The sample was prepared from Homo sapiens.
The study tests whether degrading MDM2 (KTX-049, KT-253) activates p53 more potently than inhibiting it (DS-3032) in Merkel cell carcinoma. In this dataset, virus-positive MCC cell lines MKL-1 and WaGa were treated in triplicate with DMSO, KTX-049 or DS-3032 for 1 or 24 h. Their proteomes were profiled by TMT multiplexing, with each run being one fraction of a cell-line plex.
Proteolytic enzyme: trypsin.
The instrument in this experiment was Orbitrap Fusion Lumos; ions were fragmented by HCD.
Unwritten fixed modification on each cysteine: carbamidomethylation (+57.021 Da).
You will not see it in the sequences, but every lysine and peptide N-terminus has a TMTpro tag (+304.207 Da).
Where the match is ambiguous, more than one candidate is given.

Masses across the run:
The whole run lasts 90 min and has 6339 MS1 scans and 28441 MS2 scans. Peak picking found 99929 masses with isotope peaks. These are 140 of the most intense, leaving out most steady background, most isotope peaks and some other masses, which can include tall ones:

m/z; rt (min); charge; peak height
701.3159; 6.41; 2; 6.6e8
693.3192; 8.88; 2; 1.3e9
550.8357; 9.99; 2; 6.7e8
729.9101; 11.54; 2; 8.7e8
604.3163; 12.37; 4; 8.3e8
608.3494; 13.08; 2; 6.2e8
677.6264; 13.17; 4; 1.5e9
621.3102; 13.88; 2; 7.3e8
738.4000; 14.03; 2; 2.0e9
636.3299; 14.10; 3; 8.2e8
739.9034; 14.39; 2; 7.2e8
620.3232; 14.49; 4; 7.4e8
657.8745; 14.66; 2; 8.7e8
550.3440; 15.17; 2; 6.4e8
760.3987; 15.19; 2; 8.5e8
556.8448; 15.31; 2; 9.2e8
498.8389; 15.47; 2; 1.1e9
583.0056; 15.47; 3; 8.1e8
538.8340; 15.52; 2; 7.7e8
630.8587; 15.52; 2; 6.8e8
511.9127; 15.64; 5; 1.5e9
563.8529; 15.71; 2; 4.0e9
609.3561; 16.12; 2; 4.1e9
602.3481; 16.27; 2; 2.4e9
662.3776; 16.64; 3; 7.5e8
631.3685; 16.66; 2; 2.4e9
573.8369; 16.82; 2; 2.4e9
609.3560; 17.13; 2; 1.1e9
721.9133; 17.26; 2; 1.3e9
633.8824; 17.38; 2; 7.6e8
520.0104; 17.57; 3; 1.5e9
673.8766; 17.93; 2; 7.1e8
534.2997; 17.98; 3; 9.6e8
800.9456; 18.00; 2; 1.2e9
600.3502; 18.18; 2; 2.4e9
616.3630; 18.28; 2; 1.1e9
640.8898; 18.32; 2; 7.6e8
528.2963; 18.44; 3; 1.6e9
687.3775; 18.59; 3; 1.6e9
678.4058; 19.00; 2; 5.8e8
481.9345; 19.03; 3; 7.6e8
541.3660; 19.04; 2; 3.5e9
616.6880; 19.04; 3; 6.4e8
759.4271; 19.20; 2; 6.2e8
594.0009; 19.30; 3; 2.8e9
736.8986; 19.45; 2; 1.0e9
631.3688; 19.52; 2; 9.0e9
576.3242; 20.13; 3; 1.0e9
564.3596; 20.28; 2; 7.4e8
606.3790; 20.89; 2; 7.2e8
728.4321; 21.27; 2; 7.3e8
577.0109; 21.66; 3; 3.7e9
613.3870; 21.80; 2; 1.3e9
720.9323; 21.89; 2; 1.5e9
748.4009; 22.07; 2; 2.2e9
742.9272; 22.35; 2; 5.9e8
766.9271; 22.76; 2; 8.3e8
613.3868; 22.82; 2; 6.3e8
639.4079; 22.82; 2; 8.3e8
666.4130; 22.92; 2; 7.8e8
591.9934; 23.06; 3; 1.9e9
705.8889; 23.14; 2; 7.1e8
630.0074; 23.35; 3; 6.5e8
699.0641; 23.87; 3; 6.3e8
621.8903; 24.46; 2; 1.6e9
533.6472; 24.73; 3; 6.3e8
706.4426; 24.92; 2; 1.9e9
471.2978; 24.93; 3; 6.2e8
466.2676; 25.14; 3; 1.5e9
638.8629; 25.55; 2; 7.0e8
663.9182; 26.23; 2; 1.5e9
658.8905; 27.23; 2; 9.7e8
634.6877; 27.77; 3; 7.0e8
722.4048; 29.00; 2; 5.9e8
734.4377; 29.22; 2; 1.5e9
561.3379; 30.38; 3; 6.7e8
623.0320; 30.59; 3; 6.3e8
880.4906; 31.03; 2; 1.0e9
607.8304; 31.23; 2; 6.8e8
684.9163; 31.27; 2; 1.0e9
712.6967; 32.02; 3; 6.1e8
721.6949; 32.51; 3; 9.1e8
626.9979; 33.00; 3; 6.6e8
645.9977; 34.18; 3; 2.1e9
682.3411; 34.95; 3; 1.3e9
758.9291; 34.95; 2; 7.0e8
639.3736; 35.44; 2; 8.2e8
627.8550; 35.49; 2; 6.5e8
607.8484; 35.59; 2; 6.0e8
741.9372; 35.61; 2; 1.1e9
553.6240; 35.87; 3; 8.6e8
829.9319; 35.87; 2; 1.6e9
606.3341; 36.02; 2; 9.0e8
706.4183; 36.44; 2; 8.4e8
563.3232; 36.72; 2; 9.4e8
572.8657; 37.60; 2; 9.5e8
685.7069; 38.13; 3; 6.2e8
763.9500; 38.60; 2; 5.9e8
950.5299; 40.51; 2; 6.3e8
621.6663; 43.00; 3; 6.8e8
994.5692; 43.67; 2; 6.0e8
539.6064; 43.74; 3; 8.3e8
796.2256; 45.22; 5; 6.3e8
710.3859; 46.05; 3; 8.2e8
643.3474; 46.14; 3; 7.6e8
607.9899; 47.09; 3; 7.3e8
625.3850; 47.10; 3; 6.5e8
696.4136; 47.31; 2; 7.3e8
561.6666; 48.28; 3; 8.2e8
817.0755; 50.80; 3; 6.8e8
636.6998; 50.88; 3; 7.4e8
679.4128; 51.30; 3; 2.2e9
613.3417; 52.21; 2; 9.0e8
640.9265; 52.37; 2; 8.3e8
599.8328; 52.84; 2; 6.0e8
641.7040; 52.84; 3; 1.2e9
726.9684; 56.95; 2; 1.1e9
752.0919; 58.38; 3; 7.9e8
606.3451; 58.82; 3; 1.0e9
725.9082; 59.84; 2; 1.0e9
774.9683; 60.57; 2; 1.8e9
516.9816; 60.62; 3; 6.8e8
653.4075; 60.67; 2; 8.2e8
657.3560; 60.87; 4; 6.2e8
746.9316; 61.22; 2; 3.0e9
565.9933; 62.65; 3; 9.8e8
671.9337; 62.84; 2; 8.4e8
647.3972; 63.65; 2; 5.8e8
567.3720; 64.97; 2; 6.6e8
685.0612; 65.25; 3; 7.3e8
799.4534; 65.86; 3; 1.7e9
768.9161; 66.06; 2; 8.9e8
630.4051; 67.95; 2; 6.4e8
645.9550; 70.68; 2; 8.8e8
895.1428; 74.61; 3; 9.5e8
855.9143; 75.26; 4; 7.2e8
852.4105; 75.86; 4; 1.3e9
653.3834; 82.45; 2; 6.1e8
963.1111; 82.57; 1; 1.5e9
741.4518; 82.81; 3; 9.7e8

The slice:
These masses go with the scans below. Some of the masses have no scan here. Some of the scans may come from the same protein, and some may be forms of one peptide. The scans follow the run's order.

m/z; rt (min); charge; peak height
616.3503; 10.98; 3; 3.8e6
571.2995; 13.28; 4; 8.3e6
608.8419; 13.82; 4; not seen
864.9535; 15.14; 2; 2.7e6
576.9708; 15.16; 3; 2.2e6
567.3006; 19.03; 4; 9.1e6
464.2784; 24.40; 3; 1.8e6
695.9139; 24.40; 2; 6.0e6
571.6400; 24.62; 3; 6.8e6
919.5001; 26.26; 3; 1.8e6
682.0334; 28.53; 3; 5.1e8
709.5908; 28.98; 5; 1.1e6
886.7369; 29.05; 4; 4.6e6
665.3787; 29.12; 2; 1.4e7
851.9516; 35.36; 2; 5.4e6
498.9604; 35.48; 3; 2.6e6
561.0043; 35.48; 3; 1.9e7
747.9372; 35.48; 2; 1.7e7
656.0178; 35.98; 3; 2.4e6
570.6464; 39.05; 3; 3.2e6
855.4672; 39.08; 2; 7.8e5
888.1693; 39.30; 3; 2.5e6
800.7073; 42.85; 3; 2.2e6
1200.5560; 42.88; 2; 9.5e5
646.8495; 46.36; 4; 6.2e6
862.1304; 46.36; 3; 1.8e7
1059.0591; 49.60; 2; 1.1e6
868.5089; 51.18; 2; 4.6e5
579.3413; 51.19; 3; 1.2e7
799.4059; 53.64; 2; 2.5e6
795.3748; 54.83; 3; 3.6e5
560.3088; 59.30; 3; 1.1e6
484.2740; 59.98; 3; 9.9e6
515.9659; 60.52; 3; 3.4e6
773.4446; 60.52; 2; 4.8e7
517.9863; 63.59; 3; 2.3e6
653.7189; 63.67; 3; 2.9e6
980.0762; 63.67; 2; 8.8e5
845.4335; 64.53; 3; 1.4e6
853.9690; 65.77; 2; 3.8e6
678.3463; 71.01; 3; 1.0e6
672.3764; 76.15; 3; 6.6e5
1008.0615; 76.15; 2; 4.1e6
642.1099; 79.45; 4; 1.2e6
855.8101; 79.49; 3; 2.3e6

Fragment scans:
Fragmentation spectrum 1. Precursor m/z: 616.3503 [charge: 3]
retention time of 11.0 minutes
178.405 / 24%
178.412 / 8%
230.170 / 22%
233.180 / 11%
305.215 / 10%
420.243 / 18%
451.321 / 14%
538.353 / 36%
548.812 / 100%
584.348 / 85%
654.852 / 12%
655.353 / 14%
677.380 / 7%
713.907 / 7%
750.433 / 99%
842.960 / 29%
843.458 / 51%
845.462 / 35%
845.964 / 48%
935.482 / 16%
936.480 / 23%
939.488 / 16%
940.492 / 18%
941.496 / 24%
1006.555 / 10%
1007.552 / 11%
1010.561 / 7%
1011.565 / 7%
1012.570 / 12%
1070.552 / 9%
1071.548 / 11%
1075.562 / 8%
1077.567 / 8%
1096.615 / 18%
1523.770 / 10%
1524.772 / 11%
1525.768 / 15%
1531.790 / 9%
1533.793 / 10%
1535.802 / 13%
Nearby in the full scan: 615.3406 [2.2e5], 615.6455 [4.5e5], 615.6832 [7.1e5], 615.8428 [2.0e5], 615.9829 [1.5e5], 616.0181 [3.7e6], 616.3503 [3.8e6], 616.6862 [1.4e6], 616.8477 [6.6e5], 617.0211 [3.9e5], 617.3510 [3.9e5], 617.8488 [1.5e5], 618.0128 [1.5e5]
Top candidate: DKEDPDSK isolated at M+1
Confidence: strong, 90%
Could also be: nothing close
Source protein: Midasin (MDN1, Q9NU22)
Fragment annotation: y1 (451.321), y2 (538.353), y4 (750.433), y7++ (713.907), b1 (420.243), b4 (1096.615), b4++ (548.812), b6++ (654.852), int. KED (677.380), cleaved tag (305.215), b6++ isotope (655.353)

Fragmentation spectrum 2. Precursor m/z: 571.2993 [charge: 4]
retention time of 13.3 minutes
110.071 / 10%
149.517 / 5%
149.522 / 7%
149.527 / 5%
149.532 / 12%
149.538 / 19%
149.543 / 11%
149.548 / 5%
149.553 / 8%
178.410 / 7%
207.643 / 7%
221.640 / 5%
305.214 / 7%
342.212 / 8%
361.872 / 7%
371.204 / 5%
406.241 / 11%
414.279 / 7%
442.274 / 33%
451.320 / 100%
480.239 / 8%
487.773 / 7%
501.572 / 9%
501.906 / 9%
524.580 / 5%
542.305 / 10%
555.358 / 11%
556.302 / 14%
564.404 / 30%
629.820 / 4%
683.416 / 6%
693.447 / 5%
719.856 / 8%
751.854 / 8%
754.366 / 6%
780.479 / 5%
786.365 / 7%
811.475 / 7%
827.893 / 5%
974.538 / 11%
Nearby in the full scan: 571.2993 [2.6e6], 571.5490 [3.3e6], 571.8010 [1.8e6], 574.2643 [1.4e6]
Top candidate: HIQQYHM[Oxidation]EDSEIK
Confidence: very strong, 99%
Could also be: nothing close
Source protein: Protein OS-9 (OS9, Q13438)
Fragment annotation: y1 (451.320), y2 (564.404), y3 (693.447), y4 (780.479), b1 (442.274), b1++ (221.640), b2 (555.358), b3 (683.416), b3++ (342.212), b4 (811.475), b4++ (406.241), b5 (974.538), b5++ (487.773), b6++ (556.302), b6+++ (371.204), b7++ (629.820), b9++ (751.854), b9+++ (501.572), b10-H2O++ (786.365), a1 (414.279), immonium H (110.071), cleaved tag (305.214), b9+++ isotope (501.906)

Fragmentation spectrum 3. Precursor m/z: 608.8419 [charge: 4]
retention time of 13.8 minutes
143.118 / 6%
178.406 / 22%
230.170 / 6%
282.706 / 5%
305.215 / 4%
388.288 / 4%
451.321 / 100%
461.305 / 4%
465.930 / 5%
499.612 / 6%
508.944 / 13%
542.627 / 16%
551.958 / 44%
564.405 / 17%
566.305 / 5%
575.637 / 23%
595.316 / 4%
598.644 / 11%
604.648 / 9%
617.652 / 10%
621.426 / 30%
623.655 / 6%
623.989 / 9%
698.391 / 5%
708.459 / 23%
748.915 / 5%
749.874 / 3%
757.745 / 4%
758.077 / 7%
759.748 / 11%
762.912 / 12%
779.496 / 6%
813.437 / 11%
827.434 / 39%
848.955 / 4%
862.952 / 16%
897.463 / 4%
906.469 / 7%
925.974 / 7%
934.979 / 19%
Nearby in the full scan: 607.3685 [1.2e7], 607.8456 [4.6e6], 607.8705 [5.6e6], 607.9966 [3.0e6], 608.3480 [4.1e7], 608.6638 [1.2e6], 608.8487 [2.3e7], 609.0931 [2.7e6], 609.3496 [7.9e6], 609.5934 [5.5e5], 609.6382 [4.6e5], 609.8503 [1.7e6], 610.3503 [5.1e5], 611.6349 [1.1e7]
Top candidate: KRDEEEEEASGLK
Confidence: very strong, 99%
Could also be: nothing close
Source protein: N-alpha-acetyltransferase 16, NatA auxiliary subunit (NAA16, Q6N069)
Fragment annotation: y1 (451.321), y2 (564.405), y2++ (282.706), y3 (621.426), y4 (708.459), y5 (779.496), b6++ (698.391), b6+++ (465.930), b7++ (762.912), b7+++ (508.944), b8++ (827.434), b8+++ (551.958), b9++ (862.952), b9+++ (575.637), b10++ (906.469), b10+++ (604.648), b11++ (934.979), b11+++ (623.655), b10-H2O++ (897.463), b11-H2O++ (925.974), cleaved tag (305.215), b11+++ isotope (623.989)

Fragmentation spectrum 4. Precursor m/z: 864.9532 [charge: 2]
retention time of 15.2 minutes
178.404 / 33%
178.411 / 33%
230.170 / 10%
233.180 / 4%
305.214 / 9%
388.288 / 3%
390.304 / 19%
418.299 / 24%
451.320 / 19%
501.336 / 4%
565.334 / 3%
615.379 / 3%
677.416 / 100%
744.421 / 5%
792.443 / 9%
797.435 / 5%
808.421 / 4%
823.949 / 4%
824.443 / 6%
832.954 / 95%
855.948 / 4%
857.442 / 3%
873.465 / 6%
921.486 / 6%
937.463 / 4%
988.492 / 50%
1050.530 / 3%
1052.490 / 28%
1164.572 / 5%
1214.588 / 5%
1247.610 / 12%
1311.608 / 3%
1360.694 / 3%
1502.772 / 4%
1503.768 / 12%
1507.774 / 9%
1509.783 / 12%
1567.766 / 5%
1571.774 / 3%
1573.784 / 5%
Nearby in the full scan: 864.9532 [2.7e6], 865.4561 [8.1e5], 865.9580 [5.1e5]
Top candidate: IM[Oxidation]NEEDPEK
Confidence: very strong, 99%
Could also be: nothing close
Source protein: PAT complex subunit CCDC47 (CCDC47, Q96A33)
Fragment annotation: y1 (451.320), y3 (677.416), y4 (792.443), y5 (921.486), y6 (1050.530), y7 (1164.572), y8 (1311.608), b1 (418.299), b2 (565.334), b4 (808.421), b5 (937.463), b6 (1052.490), y8-CH4SO (1247.610), b2-CH4SO (501.336), b3-CH4SO (615.379), b4-CH4SO (744.421), b5-CH4SO (873.465), b6-CH4SO (988.492), b8-CH4SO (1214.588), a1 (390.304), prec-CH4SO++ (832.954), prec-H2O++ (855.948), cleaved tag (305.214)

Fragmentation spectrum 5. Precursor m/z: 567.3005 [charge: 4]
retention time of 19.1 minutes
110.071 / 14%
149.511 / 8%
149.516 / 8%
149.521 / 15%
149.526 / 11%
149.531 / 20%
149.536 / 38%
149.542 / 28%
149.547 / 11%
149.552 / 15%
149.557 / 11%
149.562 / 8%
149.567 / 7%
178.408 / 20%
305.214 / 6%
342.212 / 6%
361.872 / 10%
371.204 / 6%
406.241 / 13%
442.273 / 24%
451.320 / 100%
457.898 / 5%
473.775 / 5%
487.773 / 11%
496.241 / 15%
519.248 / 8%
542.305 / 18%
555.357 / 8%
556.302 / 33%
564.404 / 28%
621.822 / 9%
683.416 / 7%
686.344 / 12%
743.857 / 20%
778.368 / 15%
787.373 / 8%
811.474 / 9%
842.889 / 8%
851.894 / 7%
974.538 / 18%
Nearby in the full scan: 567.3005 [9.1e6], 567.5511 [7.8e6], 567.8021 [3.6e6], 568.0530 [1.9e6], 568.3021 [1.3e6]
Against scan 2, this peptide measures about 16.00 Da lighter. Shared peaks include that scan's b4, b4++, b5, b5++, b6++, b6+++, y1 and y2. Moved by the same mass, divided by the ion's charge: scan 2's b7++ to 621.822, b9++ to 743.857, b9+++ to 496.241.
Top candidate: HIQQYHMEDSEIK
Confidence: very strong, 99%
Could also be: nothing close
Source protein: Protein OS-9 (OS9, Q13438)
Fragment annotation: y1 (451.320), y2 (564.404), b1 (442.273), b2 (555.357), b3 (683.416), b3++ (342.212), b4 (811.474), b4++ (406.241), b5 (974.538), b5++ (487.773), b6++ (556.302), b6+++ (371.204), b7++ (621.822), b8++ (686.344), b8+++ (457.898), b9++ (743.857), b9+++ (496.241), b10++ (787.373), b11++ (851.894), b10-H2O++ (778.368), b11-H2O++ (842.889), immonium H (110.071), cleaved tag (305.214)

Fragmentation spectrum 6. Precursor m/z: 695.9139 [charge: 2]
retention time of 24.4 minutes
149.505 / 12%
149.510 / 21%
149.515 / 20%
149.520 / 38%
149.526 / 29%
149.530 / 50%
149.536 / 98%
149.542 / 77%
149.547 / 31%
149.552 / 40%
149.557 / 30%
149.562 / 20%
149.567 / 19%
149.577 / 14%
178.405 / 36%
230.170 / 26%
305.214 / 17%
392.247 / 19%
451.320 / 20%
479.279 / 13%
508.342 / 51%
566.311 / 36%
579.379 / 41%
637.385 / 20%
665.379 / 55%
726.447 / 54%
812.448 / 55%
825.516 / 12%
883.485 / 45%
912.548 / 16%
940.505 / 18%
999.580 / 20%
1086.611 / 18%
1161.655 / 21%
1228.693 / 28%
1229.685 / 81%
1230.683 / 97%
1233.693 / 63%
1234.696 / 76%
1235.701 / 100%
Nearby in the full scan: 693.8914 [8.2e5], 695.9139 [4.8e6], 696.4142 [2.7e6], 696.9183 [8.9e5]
Top candidate: SSSVFAGK
Confidence: very strong, 99%
Could also be: nothing close
Source protein: Midasin (MDN1, Q9NU22)
Fragment annotation: y1 (451.320), y2 (508.342), y3 (579.379), y4 (726.447), y5 (825.516), y6 (912.548), y7 (999.580), b1 (392.247), b2 (479.279), b3 (566.311), b4 (665.379), b5 (812.448), b6 (883.485), b7 (940.505), a4 (637.385), cleaved tag (305.214)

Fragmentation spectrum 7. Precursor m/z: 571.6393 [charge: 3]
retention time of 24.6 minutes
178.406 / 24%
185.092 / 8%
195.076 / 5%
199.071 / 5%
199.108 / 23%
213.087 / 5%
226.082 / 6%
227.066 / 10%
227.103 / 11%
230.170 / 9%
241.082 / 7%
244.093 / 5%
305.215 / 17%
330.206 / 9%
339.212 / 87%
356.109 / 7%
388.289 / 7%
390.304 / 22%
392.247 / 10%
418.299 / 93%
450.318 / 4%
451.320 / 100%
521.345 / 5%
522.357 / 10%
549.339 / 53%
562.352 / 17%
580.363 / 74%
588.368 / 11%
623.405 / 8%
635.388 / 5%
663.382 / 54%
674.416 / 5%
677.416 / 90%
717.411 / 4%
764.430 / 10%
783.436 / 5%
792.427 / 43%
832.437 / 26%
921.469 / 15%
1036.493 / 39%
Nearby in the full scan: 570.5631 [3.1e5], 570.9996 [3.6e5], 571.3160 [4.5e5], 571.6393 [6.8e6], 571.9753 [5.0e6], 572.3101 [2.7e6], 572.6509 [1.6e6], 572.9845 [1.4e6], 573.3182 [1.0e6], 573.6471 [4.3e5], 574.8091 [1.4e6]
Compared with scan 4, this peptide measures about 16.00 Da lighter. Recurring here: scan 4's b1, y1 and y3. Shifted by that mass: that scan's b2 to 549.339, b4 to 792.427, b5 to 921.469, b6 to 1036.493.
Top candidate: IMNEEDPEK
Confidence: very strong, 99%
Could also be: nothing close
Source protein: PAT complex subunit CCDC47 (CCDC47, Q96A33)
Fragment annotation: y1 (451.320), y2 (580.363), y3 (677.416), y3++ (339.212), b1 (418.299), b2 (549.339), b3 (663.382), b4 (792.427), b5 (921.469), b6 (1036.493), y2-H2O (562.352), y3-H2O++ (330.206), a1 (390.304), a2 (521.345), a3 (635.388), a4 (764.430), int. DP-CO (185.092), int. PE-CO (199.108), int. DP (213.087), int. NE-H2O (226.082), int. PE (227.103), int. NE (244.093), cleaved tag (305.215)

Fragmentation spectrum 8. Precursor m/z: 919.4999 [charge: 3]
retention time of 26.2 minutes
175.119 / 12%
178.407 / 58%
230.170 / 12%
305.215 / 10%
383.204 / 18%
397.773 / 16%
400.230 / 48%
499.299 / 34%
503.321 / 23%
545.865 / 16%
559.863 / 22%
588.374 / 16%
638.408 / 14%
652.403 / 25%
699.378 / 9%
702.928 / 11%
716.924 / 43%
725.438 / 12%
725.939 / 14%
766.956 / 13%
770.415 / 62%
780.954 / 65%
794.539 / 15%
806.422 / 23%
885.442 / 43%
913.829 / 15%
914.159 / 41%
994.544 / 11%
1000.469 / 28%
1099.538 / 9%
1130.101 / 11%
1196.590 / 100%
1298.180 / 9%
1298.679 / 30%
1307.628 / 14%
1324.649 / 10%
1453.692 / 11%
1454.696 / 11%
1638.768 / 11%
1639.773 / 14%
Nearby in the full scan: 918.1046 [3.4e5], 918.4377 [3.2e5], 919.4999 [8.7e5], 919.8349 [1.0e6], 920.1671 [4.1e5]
Top candidate: GKPNIGQEQPVDDAAEVPQR
Confidence: very strong, 99%
Could also be: nothing close
Source protein: Protein OS-9 (OS9, Q13438)
Fragment annotation: y1 (175.119), y3 (400.230), y4 (499.299), y6 (699.378), y7 (770.415), y8 (885.442), y9 (1000.469), y10 (1099.538), y11 (1196.590), y12 (1324.649), y13 (1453.692), y15 (1638.768), b2 (794.539), b2++ (397.773), b4++ (503.321), b5++ (559.863), b6++ (588.374), b7++ (652.403), b8++ (716.924), b9++ (780.954), y3-NH3 (383.204), y12-NH3 (1307.628), prec-NH3+++ (913.829), cleaved tag (305.215), prec-NH3+++ isotope (914.159), y13 isotope (1454.696), y15 isotope (1639.773)

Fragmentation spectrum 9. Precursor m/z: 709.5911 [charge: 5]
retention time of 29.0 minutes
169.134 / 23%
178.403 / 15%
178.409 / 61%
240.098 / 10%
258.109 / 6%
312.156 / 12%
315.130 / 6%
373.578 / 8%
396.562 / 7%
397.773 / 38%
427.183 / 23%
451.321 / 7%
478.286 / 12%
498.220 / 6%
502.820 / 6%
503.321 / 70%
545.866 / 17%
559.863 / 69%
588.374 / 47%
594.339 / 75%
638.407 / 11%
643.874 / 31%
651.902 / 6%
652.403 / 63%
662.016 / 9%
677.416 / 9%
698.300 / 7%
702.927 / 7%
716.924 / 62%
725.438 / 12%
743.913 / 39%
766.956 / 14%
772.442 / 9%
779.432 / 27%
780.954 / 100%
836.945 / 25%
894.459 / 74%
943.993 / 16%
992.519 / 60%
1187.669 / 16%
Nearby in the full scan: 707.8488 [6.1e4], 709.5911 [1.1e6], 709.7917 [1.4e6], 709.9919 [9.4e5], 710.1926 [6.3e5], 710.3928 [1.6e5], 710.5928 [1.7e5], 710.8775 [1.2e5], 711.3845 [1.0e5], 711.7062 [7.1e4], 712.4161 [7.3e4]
Compared with scan 8, the neutral mass is about 787.44 Da heavier. Recurring here: scan 8's b2++, b4++, b5++, b6++, b7++, b8++ and b9++. Moved by the same mass: that scan's y3 to 1187.669 (y7 here).
Top candidate: GKPNIGQEQPVDDAAEVPQREPEK
Confidence: very strong, 99%
Could also be: nothing close
Source protein: Protein OS-9 (OS9, Q13438)
Fragment annotation: y1 (451.321), y3 (677.416), y7 (1187.669), y7++ (594.339), y7+++ (396.562), y8++ (643.874), y10++ (743.913), y11++ (779.432), y12++ (836.945), y13++ (894.459), y14++ (943.993), y15++ (992.519), y15+++ (662.016), b2++ (397.773), b4++ (503.321), b5++ (559.863), b6++ (588.374), b7++ (652.403), b8++ (716.924), b9++ (780.954), b9-NH3++ (772.442), int. QE-H2O (240.098), int. QE (258.109), int. PVD (312.156), int. GQE (315.130), int. PVDD (427.183), int. PVDDA (498.220)

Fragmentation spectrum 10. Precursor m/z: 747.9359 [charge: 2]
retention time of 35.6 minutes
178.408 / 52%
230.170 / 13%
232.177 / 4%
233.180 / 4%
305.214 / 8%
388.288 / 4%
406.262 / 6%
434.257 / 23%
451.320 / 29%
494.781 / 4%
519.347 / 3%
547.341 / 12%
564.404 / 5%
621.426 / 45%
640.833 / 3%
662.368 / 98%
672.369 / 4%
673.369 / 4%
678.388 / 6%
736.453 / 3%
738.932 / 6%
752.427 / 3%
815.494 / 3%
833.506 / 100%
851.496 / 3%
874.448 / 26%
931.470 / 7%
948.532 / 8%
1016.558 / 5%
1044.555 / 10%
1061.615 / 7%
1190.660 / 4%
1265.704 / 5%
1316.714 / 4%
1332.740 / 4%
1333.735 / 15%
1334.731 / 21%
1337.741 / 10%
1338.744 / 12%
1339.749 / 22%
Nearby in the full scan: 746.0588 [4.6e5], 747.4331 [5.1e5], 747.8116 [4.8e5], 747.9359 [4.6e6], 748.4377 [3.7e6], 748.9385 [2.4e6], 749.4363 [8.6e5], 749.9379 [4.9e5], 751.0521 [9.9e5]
Top candidate: ELDPDGLK
Confidence: very strong, 99%
Could also be: nothing close
Source protein: Protein OS-9 (OS9, Q13438)
Fragment annotation: y1 (451.320), y2 (564.404), y3 (621.426), y4 (736.453), y5 (833.506), y6 (948.532), y7 (1061.615), b1 (434.257), b2 (547.341), b3 (662.368), b5 (874.448), b6 (931.470), b7 (1044.555), y5-H2O (815.494), a1 (406.262), a2 (519.347), a7 (1016.558), prec-H2O++ (738.932), cleaved tag (305.214)

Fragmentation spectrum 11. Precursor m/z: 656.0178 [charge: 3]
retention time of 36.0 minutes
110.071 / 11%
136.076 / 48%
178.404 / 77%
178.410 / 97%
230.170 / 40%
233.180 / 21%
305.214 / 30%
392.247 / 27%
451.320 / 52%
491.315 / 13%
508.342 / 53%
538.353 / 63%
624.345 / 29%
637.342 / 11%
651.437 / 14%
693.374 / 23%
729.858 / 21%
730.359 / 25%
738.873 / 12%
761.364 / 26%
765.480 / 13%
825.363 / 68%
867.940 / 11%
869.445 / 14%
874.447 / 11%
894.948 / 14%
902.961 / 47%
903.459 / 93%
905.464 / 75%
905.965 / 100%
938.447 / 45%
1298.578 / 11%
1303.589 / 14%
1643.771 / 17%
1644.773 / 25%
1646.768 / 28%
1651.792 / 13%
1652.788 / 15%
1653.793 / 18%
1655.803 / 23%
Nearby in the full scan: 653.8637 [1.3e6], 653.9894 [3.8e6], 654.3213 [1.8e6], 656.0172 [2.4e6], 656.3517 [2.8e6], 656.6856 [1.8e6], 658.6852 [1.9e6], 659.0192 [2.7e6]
Top candidate: unknown

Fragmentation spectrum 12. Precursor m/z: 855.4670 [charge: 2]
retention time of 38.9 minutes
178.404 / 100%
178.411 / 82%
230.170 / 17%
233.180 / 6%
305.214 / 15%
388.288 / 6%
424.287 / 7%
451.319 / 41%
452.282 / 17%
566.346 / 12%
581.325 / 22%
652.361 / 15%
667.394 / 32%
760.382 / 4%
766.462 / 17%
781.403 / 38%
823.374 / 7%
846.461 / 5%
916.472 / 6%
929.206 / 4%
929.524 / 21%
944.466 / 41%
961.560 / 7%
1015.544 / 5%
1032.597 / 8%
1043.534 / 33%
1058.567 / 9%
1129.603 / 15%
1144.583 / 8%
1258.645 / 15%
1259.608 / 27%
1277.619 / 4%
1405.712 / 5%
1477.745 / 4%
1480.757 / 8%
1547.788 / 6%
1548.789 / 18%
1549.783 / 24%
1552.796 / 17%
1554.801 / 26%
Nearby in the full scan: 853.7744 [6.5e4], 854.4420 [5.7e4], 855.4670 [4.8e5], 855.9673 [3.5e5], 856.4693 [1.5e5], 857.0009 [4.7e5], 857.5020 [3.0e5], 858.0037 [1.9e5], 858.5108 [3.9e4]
Top candidate: FEAEYVTDK
Confidence: very strong, 99%
Could also be: nothing close
Source protein: Motile sperm domain-containing protein 2 (MOSPD2, Q8NHP6)
Fragment annotation: y1 (451.319), y2 (566.346), y3 (667.394), y4 (766.462), y5 (929.524), y6 (1058.567), y7 (1129.603), y8 (1258.645), b1 (452.282), b2 (581.325), b3 (652.361), b4 (781.403), b5 (944.466), b6 (1043.534), b7 (1144.583), b8 (1259.608), a1 (424.287), a5 (916.472), a6 (1015.544), prec-H2O++ (846.461), cleaved tag (305.214)

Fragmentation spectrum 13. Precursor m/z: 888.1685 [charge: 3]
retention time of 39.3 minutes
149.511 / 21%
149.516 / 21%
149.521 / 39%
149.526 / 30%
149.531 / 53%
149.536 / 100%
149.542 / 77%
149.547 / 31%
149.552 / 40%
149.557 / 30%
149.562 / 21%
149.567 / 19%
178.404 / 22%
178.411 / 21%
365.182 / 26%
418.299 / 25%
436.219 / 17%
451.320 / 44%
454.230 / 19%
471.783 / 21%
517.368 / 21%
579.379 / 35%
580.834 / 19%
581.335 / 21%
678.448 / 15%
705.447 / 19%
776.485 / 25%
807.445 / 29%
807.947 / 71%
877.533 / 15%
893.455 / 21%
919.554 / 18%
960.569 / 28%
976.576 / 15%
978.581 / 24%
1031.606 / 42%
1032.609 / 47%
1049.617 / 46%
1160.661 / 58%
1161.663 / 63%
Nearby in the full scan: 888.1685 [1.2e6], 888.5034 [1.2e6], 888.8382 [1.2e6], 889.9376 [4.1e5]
Top candidate: LVSTATTAPPSTAPSGPGSVQK
Confidence: very strong, 99%
Could also be: nothing close
Source protein: Transcription initiation factor TFIID subunit 6 (TAF6, P49848)
Fragment annotation: y1 (451.320), y2 (579.379), y3 (678.448), y6 (919.554), y7 (976.576), y9 (1160.661), y9++ (580.834), y14++ (807.445), b1 (418.299), b2 (517.368), b4 (705.447), b5 (776.485), b6 (877.533), b7 (978.581), b8 (1049.617), b7-H2O (960.569), b8-H2O (1031.606), int. PPSTA (454.230), y9++ isotope (581.335), b8-H2O isotope (1032.609), y9 isotope (1161.663)

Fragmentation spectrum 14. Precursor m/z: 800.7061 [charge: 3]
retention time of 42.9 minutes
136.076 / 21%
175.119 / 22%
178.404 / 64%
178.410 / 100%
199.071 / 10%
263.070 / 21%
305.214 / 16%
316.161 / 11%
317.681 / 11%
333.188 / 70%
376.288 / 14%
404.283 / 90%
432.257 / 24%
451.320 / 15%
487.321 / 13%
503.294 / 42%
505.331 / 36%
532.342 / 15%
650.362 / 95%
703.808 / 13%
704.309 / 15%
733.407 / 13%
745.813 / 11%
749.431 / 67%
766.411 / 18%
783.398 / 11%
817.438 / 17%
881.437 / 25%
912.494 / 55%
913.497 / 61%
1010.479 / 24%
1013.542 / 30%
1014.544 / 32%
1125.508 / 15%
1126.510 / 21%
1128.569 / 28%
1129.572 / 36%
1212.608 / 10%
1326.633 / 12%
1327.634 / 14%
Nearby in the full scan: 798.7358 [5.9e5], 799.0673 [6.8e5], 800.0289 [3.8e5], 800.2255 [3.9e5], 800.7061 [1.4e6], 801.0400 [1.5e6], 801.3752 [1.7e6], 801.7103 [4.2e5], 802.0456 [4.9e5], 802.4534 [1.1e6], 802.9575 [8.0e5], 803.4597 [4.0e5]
Top candidate: VTM[Oxidation]NDEDM[Oxidation]DTYVFAVGTR
Confidence: very strong, 99%
Could also be: nothing close
Source protein: PAT complex subunit CCDC47 (CCDC47, Q96A33)
Fragment annotation: y1 (175.119), y3 (333.188), y4 (432.257), y5 (503.294), y6 (650.362), y7 (749.431), y8 (912.494), y9 (1013.542), y10 (1128.569), b1 (404.283), b2 (505.331), b4 (766.411), b5 (881.437), b6 (1010.479), b7 (1125.508), y3-NH3 (316.161), y12-CH4SO (1326.633), b2-H2O (487.321), b5-CH4SO (817.438), a1 (376.288), int. DM[Oxidation] (263.070), immonium Y (136.076), cleaved tag (305.214), y8 isotope (913.497), y9 isotope (1014.544), y10 isotope (1129.572), y12-CH4SO isotope (1327.634)

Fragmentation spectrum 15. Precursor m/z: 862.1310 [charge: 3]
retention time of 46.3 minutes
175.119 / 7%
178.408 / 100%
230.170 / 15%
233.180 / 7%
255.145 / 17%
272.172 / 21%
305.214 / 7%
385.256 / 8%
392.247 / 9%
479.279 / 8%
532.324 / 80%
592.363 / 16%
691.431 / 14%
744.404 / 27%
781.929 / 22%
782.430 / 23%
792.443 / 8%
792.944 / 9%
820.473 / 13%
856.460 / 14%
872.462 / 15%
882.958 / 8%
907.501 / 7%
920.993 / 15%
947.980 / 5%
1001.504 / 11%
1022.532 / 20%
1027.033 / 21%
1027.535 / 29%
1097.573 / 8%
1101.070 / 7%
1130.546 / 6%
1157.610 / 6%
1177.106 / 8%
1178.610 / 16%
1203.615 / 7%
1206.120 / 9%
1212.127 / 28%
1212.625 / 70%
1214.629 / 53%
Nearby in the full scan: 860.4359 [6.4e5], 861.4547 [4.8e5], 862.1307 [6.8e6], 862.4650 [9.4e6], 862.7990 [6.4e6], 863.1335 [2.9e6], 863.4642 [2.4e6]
Top candidate: SSLVESDKEEQPDFLPR
Confidence: very strong, 99%
Could also be: nothing close
Source protein: Midasin (MDN1, Q9NU22)
Fragment annotation: y1 (175.119), y2 (272.172), y3 (385.256), y4 (532.324), y6 (744.404), y7 (872.462), y8 (1001.504), y9 (1130.546), y10++ (781.929), y12++ (882.958), b1 (392.247), b2 (479.279), b3 (592.363), b4 (691.431), b5 (820.473), b6 (907.501), b7 (1022.532), b9++ (792.443), b11++ (920.993), b13++ (1027.033), y2-NH3 (255.145), prec-NH3+++ (856.460), cleaved tag (305.214), y10++ isotope (782.430), b9++ isotope (792.944), b13++ isotope (1027.535)

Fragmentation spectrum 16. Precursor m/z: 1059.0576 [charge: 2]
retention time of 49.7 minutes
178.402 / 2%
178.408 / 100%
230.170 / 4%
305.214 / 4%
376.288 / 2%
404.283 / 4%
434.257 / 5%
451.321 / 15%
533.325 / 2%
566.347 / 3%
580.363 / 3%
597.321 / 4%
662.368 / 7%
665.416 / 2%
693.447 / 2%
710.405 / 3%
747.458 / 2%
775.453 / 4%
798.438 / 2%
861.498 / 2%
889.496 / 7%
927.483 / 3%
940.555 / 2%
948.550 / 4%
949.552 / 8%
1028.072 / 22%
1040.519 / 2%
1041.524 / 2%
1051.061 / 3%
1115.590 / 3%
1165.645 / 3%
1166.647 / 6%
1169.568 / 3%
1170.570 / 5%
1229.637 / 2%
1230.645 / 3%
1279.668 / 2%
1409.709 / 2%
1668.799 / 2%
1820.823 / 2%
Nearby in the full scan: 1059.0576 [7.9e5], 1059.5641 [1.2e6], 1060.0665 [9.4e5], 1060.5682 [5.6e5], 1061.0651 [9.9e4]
Top candidate: EYLSENEPWVDK
Confidence: very strong, 99%
Could also be: nothing close
Source protein: Cell cycle checkpoint protein RAD17 (RAD17, O75943)
Fragment annotation: y1 (451.321), y2 (566.347), y3 (665.416), y5 (948.550), b1 (434.257), b2 (597.321), b3 (710.405), b6 (1040.519), b7 (1169.568), cleaved tag (305.214), b6 isotope (1041.524)

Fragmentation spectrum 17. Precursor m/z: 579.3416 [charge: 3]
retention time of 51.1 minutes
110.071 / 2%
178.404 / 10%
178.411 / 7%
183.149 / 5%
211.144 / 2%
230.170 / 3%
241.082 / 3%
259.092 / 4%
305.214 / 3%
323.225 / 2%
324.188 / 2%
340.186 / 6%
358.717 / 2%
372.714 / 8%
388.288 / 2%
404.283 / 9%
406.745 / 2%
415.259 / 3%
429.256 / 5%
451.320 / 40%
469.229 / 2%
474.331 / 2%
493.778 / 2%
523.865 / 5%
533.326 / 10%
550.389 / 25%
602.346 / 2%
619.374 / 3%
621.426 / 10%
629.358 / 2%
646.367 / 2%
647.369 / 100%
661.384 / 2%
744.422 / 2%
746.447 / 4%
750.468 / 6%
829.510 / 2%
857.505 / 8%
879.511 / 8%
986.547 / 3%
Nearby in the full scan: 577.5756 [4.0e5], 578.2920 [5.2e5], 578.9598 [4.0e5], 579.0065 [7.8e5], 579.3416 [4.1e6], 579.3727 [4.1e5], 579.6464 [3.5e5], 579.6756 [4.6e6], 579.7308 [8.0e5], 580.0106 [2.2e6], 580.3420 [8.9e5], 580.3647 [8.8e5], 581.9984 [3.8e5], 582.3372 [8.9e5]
Top candidate: VENPLEEAVK
Confidence: very strong, 99%
Could also be: nothing close
Source protein: N-alpha-acetyltransferase 16, NatA auxiliary subunit (NAA16, Q6N069)
Fragment annotation: y1 (451.320), y2 (550.389), y3 (621.426), y4 (750.468), y5 (879.511), y8++ (602.346), b1 (404.283), b2 (533.326), b3 (647.369), b4 (744.422), b5 (857.505), b6 (986.547), b3-H2O (629.358), a3 (619.374), a5 (829.510), int. PL-CO (183.149), int. PL (211.144), int. EE-H2O (241.082), int. EE (259.092), int. PLE (340.186), int. PLEE (469.229), cleaved tag (305.214)

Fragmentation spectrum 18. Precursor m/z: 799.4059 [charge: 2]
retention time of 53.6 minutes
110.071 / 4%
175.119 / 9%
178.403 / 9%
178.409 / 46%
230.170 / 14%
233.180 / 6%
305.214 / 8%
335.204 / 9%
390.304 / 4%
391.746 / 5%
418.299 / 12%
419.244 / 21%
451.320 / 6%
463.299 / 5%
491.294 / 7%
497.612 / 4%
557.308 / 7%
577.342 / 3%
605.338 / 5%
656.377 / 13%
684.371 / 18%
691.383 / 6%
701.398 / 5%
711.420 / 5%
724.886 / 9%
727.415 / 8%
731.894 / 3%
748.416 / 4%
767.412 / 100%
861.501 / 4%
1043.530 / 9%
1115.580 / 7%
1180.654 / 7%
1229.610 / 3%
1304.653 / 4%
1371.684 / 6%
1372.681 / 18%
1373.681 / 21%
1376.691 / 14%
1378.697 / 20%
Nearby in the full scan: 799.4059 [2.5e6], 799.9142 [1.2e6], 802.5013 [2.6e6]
Top candidate: WNM[Oxidation]QALDMIR
Confidence: very weak, 25%
Could also be: something unlisted - moderate, 75%
Source protein: Midasin (MDN1, Q9NU22), if the peptide is right
Fragment annotation: y1 (175.119), y3 (419.244), b1 (491.294), b2 (605.338), y9-CH4SO (1043.530), b7-CH4SO (1115.580), a1 (463.299), a2 (577.342), prec-CH4SO++ (767.412), cleaved tag (305.214)

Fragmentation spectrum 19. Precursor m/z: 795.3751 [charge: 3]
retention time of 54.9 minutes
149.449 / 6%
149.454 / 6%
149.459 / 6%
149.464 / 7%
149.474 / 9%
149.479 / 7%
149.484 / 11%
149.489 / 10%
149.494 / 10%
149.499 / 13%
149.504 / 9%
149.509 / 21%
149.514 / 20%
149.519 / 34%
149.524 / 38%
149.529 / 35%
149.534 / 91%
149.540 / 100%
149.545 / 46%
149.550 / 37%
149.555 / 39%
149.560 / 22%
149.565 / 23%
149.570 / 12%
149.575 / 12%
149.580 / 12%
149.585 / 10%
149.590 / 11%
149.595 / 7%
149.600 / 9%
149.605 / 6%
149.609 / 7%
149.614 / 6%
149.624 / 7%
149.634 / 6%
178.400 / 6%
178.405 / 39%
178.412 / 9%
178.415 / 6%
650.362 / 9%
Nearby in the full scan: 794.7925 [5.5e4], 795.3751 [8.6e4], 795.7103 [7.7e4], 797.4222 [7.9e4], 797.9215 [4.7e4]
Top candidate: VTM[Oxidation]NDEDMDTYVFAVGTR
Confidence: very weak, 35%
Could also be: VTMNDEDM[Oxidation]DTYVFAVGTR - very weak, 25%; something unlisted - weak, 40%
Source protein: PAT complex subunit CCDC47 (CCDC47, Q96A33), if the peptide is right
Fragment annotation (top candidate): y6 (650.362)

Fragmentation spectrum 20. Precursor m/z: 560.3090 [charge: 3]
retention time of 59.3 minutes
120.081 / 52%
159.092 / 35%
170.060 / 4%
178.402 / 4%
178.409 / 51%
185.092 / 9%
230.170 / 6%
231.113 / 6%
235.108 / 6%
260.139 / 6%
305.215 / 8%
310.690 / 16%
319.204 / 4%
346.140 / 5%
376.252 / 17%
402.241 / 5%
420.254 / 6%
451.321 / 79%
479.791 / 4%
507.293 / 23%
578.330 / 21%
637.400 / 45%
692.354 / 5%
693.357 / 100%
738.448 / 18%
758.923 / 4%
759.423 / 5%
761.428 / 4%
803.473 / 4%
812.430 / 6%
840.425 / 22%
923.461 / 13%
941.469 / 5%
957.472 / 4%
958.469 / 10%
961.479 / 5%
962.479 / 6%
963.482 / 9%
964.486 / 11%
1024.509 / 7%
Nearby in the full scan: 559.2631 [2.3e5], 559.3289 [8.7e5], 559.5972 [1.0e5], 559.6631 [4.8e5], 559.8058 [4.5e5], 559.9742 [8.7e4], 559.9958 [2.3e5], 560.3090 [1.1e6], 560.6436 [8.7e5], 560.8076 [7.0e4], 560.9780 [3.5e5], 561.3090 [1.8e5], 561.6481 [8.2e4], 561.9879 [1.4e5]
Top candidate: AMADFTTWK
Confidence: very strong, 99%
Could also be: nothing close
Source protein: Midasin (MDN1, Q9NU22)
Fragment annotation: y1 (451.321), y2 (637.400), y2++ (319.204), y3 (738.448), y4++ (420.254), b1 (376.252), b2 (507.293), b3 (578.330), b4 (693.357), b5 (840.425), b6 (941.469), y2-NH3++ (310.690), b6-H2O (923.461), b7-H2O (1024.509), a5 (812.430), immonium F (120.081), immonium W (159.092), cleaved tag (305.215)

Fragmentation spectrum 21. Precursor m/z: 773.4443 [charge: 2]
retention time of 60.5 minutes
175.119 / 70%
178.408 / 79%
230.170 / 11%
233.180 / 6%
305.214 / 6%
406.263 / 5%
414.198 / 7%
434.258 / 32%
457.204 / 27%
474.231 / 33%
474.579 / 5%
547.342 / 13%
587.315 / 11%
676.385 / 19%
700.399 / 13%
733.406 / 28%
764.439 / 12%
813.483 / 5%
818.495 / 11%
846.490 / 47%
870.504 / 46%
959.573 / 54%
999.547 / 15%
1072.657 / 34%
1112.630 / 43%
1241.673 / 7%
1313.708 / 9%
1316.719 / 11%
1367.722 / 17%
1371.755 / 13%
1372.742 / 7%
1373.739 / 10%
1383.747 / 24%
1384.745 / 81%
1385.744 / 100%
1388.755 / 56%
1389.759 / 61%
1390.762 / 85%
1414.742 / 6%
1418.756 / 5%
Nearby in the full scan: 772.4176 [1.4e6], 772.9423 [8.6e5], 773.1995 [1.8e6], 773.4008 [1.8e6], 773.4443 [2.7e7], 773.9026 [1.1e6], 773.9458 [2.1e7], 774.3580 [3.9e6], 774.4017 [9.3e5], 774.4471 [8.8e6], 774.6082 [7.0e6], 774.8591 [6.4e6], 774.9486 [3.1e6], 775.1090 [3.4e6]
Top candidate: ELEGILLPSDR
Confidence: very strong, 99%
Could also be: nothing close
Source protein: Protein OS-9 (OS9, Q13438)
Fragment annotation: y1 (175.119), y4 (474.231), y5 (587.315), y6 (700.399), y7 (813.483), y8 (870.504), y9 (999.547), y10 (1112.630), b1 (434.258), b2 (547.342), b3 (676.385), b4 (733.406), b5 (846.490), b6 (959.573), b7 (1072.657), y4-NH3 (457.204), a1 (406.263), a5 (818.495), prec-H2O++ (764.439), cleaved tag (305.214)

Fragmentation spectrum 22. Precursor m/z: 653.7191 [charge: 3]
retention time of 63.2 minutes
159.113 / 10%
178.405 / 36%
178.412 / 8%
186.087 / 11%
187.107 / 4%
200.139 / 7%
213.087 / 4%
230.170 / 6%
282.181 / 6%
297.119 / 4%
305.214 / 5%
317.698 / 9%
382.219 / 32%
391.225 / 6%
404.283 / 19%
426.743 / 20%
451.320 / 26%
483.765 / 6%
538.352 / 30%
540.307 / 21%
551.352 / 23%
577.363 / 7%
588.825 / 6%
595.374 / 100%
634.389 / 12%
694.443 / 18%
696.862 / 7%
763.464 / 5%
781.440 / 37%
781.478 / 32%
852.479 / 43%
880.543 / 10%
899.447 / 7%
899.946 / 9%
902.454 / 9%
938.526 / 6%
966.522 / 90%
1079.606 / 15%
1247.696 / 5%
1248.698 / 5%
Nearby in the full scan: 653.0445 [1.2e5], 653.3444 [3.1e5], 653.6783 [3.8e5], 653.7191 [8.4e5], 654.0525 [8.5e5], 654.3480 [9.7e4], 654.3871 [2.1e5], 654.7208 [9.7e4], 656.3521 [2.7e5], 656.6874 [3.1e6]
Top candidate: VFTEANLVSVGSK
Confidence: very strong, 99%
Could also be: nothing close
Source protein: Midasin (MDN1, Q9NU22)
Fragment annotation: y1 (451.320), y2 (538.352), y3 (595.374), y4 (694.443), y5 (781.478), y6 (880.543), b1 (404.283), b2 (551.352), b4 (781.440), b5 (852.479), b6 (966.522), b7 (1079.606), y3-H2O (577.363), y5-H2O (763.464), b3-H2O (634.389), b9-H2O (1247.696), a6 (938.526), int. VS-CO (159.113), int. AN (186.087), int. VS (187.107), cleaved tag (305.214), b9-H2O isotope (1248.698)

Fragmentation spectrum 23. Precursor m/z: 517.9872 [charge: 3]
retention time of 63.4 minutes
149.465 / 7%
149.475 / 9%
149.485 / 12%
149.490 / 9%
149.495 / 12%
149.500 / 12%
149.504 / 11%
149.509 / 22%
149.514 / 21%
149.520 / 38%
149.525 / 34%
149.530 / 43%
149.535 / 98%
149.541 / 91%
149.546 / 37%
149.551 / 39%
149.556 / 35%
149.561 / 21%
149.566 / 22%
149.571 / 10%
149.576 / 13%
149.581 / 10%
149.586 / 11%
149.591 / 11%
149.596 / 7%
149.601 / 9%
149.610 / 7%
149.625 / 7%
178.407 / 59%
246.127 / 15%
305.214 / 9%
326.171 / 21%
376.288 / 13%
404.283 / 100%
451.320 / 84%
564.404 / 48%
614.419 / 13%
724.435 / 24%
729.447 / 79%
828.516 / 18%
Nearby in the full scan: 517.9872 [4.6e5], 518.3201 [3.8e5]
Top candidate: VPLDVCLK
Confidence: very strong, 99%
Could also be: nothing close
Source protein: Transcription initiation factor TFIID subunit 6 (TAF6, P49848)
Fragment annotation: y1 (451.320), y2 (564.404), y3 (724.435), b1 (404.283), b3 (614.419), b4 (729.447), b5 (828.516), a1 (376.288), int. PLD (326.171), cleaved tag (305.214)

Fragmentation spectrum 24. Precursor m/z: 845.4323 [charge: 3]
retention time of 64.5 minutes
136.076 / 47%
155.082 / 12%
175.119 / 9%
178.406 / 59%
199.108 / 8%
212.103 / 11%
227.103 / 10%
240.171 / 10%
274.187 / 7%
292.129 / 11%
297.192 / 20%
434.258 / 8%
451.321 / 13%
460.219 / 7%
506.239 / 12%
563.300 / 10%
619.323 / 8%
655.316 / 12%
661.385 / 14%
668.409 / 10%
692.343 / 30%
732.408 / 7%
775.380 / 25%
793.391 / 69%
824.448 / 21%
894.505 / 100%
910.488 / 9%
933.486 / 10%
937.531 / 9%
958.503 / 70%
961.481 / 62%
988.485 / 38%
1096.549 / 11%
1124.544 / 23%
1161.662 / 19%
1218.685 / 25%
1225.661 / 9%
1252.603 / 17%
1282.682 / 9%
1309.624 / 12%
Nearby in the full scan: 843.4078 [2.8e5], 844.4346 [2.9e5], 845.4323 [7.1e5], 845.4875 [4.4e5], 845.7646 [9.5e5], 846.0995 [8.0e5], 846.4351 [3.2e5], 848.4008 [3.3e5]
Top candidate: EEETPAYQGPGIPELLSPM[Oxidation]R
Confidence: very strong, 99%
Could also be: nothing close
Source protein: Protein OS-9 (OS9, Q13438)
Fragment annotation: y1 (175.119), y4 (506.239), y5 (619.323), y6 (732.408), y8 (958.503), y11 (1225.661), y12 (1282.682), b1 (434.258), b2 (563.300), b3 (692.343), b4 (793.391), b6 (961.481), b7 (1124.544), b8 (1252.603), b9 (1309.624), y6-CH4SO (668.409), y8-CH4SO (894.505), y11-CH4SO (1161.662), y12-CH4SO (1218.685), b4-H2O (775.380), a6 (933.486), a7 (1096.549), int. GP (155.082), int. TP (199.108), int. GPG (212.103), int. PE (227.103), int. YQ (292.129), int. PAYQ (460.219), immonium Y (136.076)
Likely co-fragmented peptide: GEVAYIDGQVLVPPGYGQDVR/3 at m/z 846.12, with y2 (274.187), b4 (661.385), b5 (824.448), b6 (937.531), y9 (988.485)

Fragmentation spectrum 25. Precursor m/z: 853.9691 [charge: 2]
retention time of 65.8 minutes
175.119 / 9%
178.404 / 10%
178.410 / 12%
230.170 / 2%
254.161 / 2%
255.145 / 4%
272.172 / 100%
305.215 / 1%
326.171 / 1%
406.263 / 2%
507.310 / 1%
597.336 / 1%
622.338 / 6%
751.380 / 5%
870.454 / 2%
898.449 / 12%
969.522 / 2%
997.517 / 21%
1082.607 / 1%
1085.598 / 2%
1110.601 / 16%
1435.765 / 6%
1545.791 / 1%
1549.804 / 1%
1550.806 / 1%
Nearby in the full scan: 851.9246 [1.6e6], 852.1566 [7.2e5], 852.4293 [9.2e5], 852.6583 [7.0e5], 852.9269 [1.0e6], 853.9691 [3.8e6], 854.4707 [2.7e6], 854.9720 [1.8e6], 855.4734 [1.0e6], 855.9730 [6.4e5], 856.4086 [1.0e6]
Top candidate: TTDEFVIPLDPR
Confidence: very strong, 99%
Could also be: nothing close
Source protein: Midasin (MDN1, Q9NU22)
Fragment annotation: y1 (175.119), y2 (272.172), y5 (597.336), y9 (1085.598), b1 (406.263), b2 (507.310), b3 (622.338), b4 (751.380), b5 (898.449), b6 (997.517), b7 (1110.601), b10 (1435.765), y2-H2O (254.161), y2-NH3 (255.145), a5 (870.454), a6 (969.522), a7 (1082.607), int. PLD (326.171), cleaved tag (305.215)

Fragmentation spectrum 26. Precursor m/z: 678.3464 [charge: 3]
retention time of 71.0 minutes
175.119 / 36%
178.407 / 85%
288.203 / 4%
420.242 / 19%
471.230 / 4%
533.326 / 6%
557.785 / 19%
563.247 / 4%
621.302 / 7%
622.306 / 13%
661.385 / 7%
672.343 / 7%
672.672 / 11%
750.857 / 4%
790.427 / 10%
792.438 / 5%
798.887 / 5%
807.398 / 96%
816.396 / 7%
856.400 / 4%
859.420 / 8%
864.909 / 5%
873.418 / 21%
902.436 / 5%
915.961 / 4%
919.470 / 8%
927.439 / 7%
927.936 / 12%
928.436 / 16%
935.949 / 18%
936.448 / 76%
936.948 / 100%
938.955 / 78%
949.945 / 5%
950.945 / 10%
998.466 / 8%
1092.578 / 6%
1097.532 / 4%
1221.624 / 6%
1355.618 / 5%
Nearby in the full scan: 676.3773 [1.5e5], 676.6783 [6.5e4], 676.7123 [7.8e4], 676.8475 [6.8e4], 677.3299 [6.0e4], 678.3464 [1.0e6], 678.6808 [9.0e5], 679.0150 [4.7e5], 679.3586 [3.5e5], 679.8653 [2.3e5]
Top candidate: DLQEEVSNLYNNIR plus a sodium ion in place of a proton (+21.982 Da), site not determined
Confidence: strong, 90%
Could also be: nothing close
Source protein: E3 UFM1-protein ligase 1 (UFL1, O94874)
Fragment annotation: y1 (175.119), y2 (288.203), y6 (792.438), y9 (1092.578), y10++ (622.306), y12++ (750.857), y13++ (807.398), b1 (420.242), b2 (533.326), b3 (661.385), b4 (790.427), y11-NH3 (1355.618), y13-NH3++ (798.887), prec-H2O+++ (672.343), prec-NH3+++ (672.672)

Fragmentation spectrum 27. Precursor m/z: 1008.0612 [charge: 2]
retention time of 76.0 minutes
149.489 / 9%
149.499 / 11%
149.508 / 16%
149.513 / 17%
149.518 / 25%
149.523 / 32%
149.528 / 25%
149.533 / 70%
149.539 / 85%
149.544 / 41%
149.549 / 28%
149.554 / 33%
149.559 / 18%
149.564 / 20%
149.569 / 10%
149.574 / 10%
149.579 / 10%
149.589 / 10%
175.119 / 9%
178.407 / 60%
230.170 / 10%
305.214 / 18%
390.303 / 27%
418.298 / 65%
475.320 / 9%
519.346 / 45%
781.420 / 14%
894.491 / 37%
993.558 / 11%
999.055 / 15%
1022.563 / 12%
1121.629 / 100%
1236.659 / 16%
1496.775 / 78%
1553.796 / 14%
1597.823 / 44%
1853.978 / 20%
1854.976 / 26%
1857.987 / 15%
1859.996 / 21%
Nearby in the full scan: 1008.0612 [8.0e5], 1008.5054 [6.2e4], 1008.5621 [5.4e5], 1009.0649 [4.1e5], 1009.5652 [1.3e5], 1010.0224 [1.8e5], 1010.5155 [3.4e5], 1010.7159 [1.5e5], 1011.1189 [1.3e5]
Top candidate: ITPYDVQLGYSVLSR
Confidence: very strong, 98%
Could also be: nothing close
Source protein: Midasin (MDN1, Q9NU22)
Fragment annotation: y1 (175.119), y7 (781.420), y9 (1022.563), y11 (1236.659), y13 (1496.775), y14 (1597.823), b1 (418.298), b2 (519.346), b5 (894.491), b6 (993.558), a1 (390.303), prec-H2O++ (999.055), cleaved tag (305.214)

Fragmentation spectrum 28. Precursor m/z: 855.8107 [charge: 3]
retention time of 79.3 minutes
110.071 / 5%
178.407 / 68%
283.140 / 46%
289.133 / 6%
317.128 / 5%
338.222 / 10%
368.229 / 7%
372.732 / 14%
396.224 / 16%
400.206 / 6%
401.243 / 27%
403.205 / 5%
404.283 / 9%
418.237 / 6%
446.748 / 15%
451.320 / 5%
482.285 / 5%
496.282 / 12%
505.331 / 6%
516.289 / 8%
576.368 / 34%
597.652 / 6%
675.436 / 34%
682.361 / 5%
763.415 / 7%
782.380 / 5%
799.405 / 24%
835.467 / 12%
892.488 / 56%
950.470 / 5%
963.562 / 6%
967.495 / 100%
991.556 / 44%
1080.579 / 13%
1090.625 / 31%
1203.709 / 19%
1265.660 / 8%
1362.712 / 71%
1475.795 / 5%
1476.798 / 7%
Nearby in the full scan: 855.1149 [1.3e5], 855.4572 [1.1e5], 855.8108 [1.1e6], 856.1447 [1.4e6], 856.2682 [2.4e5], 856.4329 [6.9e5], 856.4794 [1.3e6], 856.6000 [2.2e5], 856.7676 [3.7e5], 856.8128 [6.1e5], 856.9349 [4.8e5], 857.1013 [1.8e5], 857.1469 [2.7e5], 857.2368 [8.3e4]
Top candidate: VTAVCGVVLPGQLPAPGELGGNR
Confidence: very strong, 99%
Could also be: nothing close
Source protein: Midasin (MDN1, Q9NU22)
Fragment annotation: y4 (403.205), y5 (516.289), y8 (799.405), y8++ (400.206), y10 (967.495), y11 (1080.579), y13 (1265.660), y14 (1362.712), y15 (1475.795), b1 (404.283), b2 (505.331), b3 (576.368), b4 (675.436), b5 (835.467), b6 (892.488), b7 (991.556), b8 (1090.625), b9 (1203.709), y8-NH3 (782.380), y10-NH3 (950.470), a7 (963.562), int. PGQ (283.140), int. VCG (317.128), int. LPGQ (396.224), y15 isotope (1476.798)

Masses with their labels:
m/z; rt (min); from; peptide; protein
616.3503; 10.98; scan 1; DKEDPDSK isolated at M+1; MDN1
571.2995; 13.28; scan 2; HIQQYHM[Oxidation]EDSEIK; OS9
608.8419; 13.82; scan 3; KRDEEEEEASGLK; NAA16
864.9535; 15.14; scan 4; IM[Oxidation]NEEDPEK; CCDC47
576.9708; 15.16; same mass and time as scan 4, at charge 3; IM[Oxidation]NEEDPEK; CCDC47
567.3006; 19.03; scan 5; HIQQYHMEDSEIK; OS9
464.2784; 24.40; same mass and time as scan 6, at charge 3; SSSVFAGK; MDN1
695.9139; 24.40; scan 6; SSSVFAGK; MDN1
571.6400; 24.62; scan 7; IMNEEDPEK; CCDC47
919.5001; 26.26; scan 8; GKPNIGQEQPVDDAAEVPQR; OS9
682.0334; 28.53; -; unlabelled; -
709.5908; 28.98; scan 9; GKPNIGQEQPVDDAAEVPQREPEK; OS9
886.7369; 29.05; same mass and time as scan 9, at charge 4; GKPNIGQEQPVDDAAEVPQREPEK; OS9
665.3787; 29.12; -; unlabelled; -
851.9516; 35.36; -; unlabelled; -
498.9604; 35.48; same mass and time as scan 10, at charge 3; ELDPDGLK; OS9
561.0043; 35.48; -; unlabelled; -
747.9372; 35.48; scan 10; ELDPDGLK; OS9
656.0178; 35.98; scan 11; unlabelled; -
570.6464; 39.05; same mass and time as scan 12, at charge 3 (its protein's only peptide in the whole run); FEAEYVTDK; MOSPD2 (rests on one peptide)
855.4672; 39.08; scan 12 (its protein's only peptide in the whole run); FEAEYVTDK; MOSPD2 (rests on one peptide)
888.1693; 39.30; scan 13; LVSTATTAPPSTAPSGPGSVQK; TAF6
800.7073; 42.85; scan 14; VTM[Oxidation]NDEDM[Oxidation]DTYVFAVGTR; CCDC47
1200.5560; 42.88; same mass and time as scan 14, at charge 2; VTM[Oxidation]NDEDM[Oxidation]DTYVFAVGTR; CCDC47
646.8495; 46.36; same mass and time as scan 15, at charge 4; SSLVESDKEEQPDFLPR; MDN1
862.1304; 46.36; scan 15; SSLVESDKEEQPDFLPR; MDN1
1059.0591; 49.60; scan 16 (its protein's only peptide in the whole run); EYLSENEPWVDK; RAD17 (rests on one peptide)
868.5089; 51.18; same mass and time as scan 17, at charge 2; VENPLEEAVK; NAA16
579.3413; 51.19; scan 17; VENPLEEAVK; NAA16
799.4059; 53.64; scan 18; WNM[Oxidation]QALDMIR (only a guess); MDN1, if the peptide is right
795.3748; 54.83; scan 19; VTM[Oxidation]NDEDMDTYVFAVGTR (only a guess); CCDC47, if the peptide is right
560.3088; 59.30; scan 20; AMADFTTWK; MDN1
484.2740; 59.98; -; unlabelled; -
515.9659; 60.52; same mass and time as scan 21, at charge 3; ELEGILLPSDR; OS9
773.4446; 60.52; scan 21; ELEGILLPSDR; OS9
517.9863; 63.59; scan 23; VPLDVCLK; TAF6
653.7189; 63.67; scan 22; VFTEANLVSVGSK; MDN1
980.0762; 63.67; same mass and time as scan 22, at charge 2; VFTEANLVSVGSK; MDN1
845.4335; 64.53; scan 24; EEETPAYQGPGIPELLSPM[Oxidation]R; OS9
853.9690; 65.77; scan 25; TTDEFVIPLDPR; MDN1
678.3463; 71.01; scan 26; DLQEEVSNLYNNIR with a sodium ion in place of a proton (+21.982 Da) (unlocalised); UFL1
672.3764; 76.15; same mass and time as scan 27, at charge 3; ITPYDVQLGYSVLSR; MDN1
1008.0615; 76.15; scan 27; ITPYDVQLGYSVLSR; MDN1
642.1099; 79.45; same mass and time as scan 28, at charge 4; VTAVCGVVLPGQLPAPGELGGNR; MDN1
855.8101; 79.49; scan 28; VTAVCGVVLPGQLPAPGELGGNR; MDN1

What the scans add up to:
- Scans 1, 6, 15, 20, 22, 25, 27 and 28: 8 peptides of Midasin (MDN1, Q9NU22). These scans cover residues 267-289, 1259-1266, 2013-2027, 2587-2598, 2644-2656, 3987-4003, 4473-4481 and 4710-4717 of its 5596 residues. Scan 18 may belong here too.
- Scans 2, 5, 8, 9, 10, 21 and 24: 6 peptides of Protein OS-9 (OS9, Q13438). These scans cover residues 87-106, 127-139, 379-402, 439-449 and 474-481 of its 667 residues.
- Scans 3 and 17: 2 peptides of N-alpha-acetyltransferase 16, NatA auxiliary subunit (NAA16, Q6N069). These scans cover residues 627-639 and 650-659 of its 864 residues.
- Scans 4, 7 and 14: 2 peptides of PAT complex subunit CCDC47 (CCDC47, Q96A33). These scans cover residues 249-266 and 444-452 of its 483 residues. Scan 19 may belong here too.
- Scans 13 and 23: 2 peptides of Transcription initiation factor TFIID subunit 6 (TAF6, P49848). These scans cover residues 125-132 and 584-605 of its 677 residues.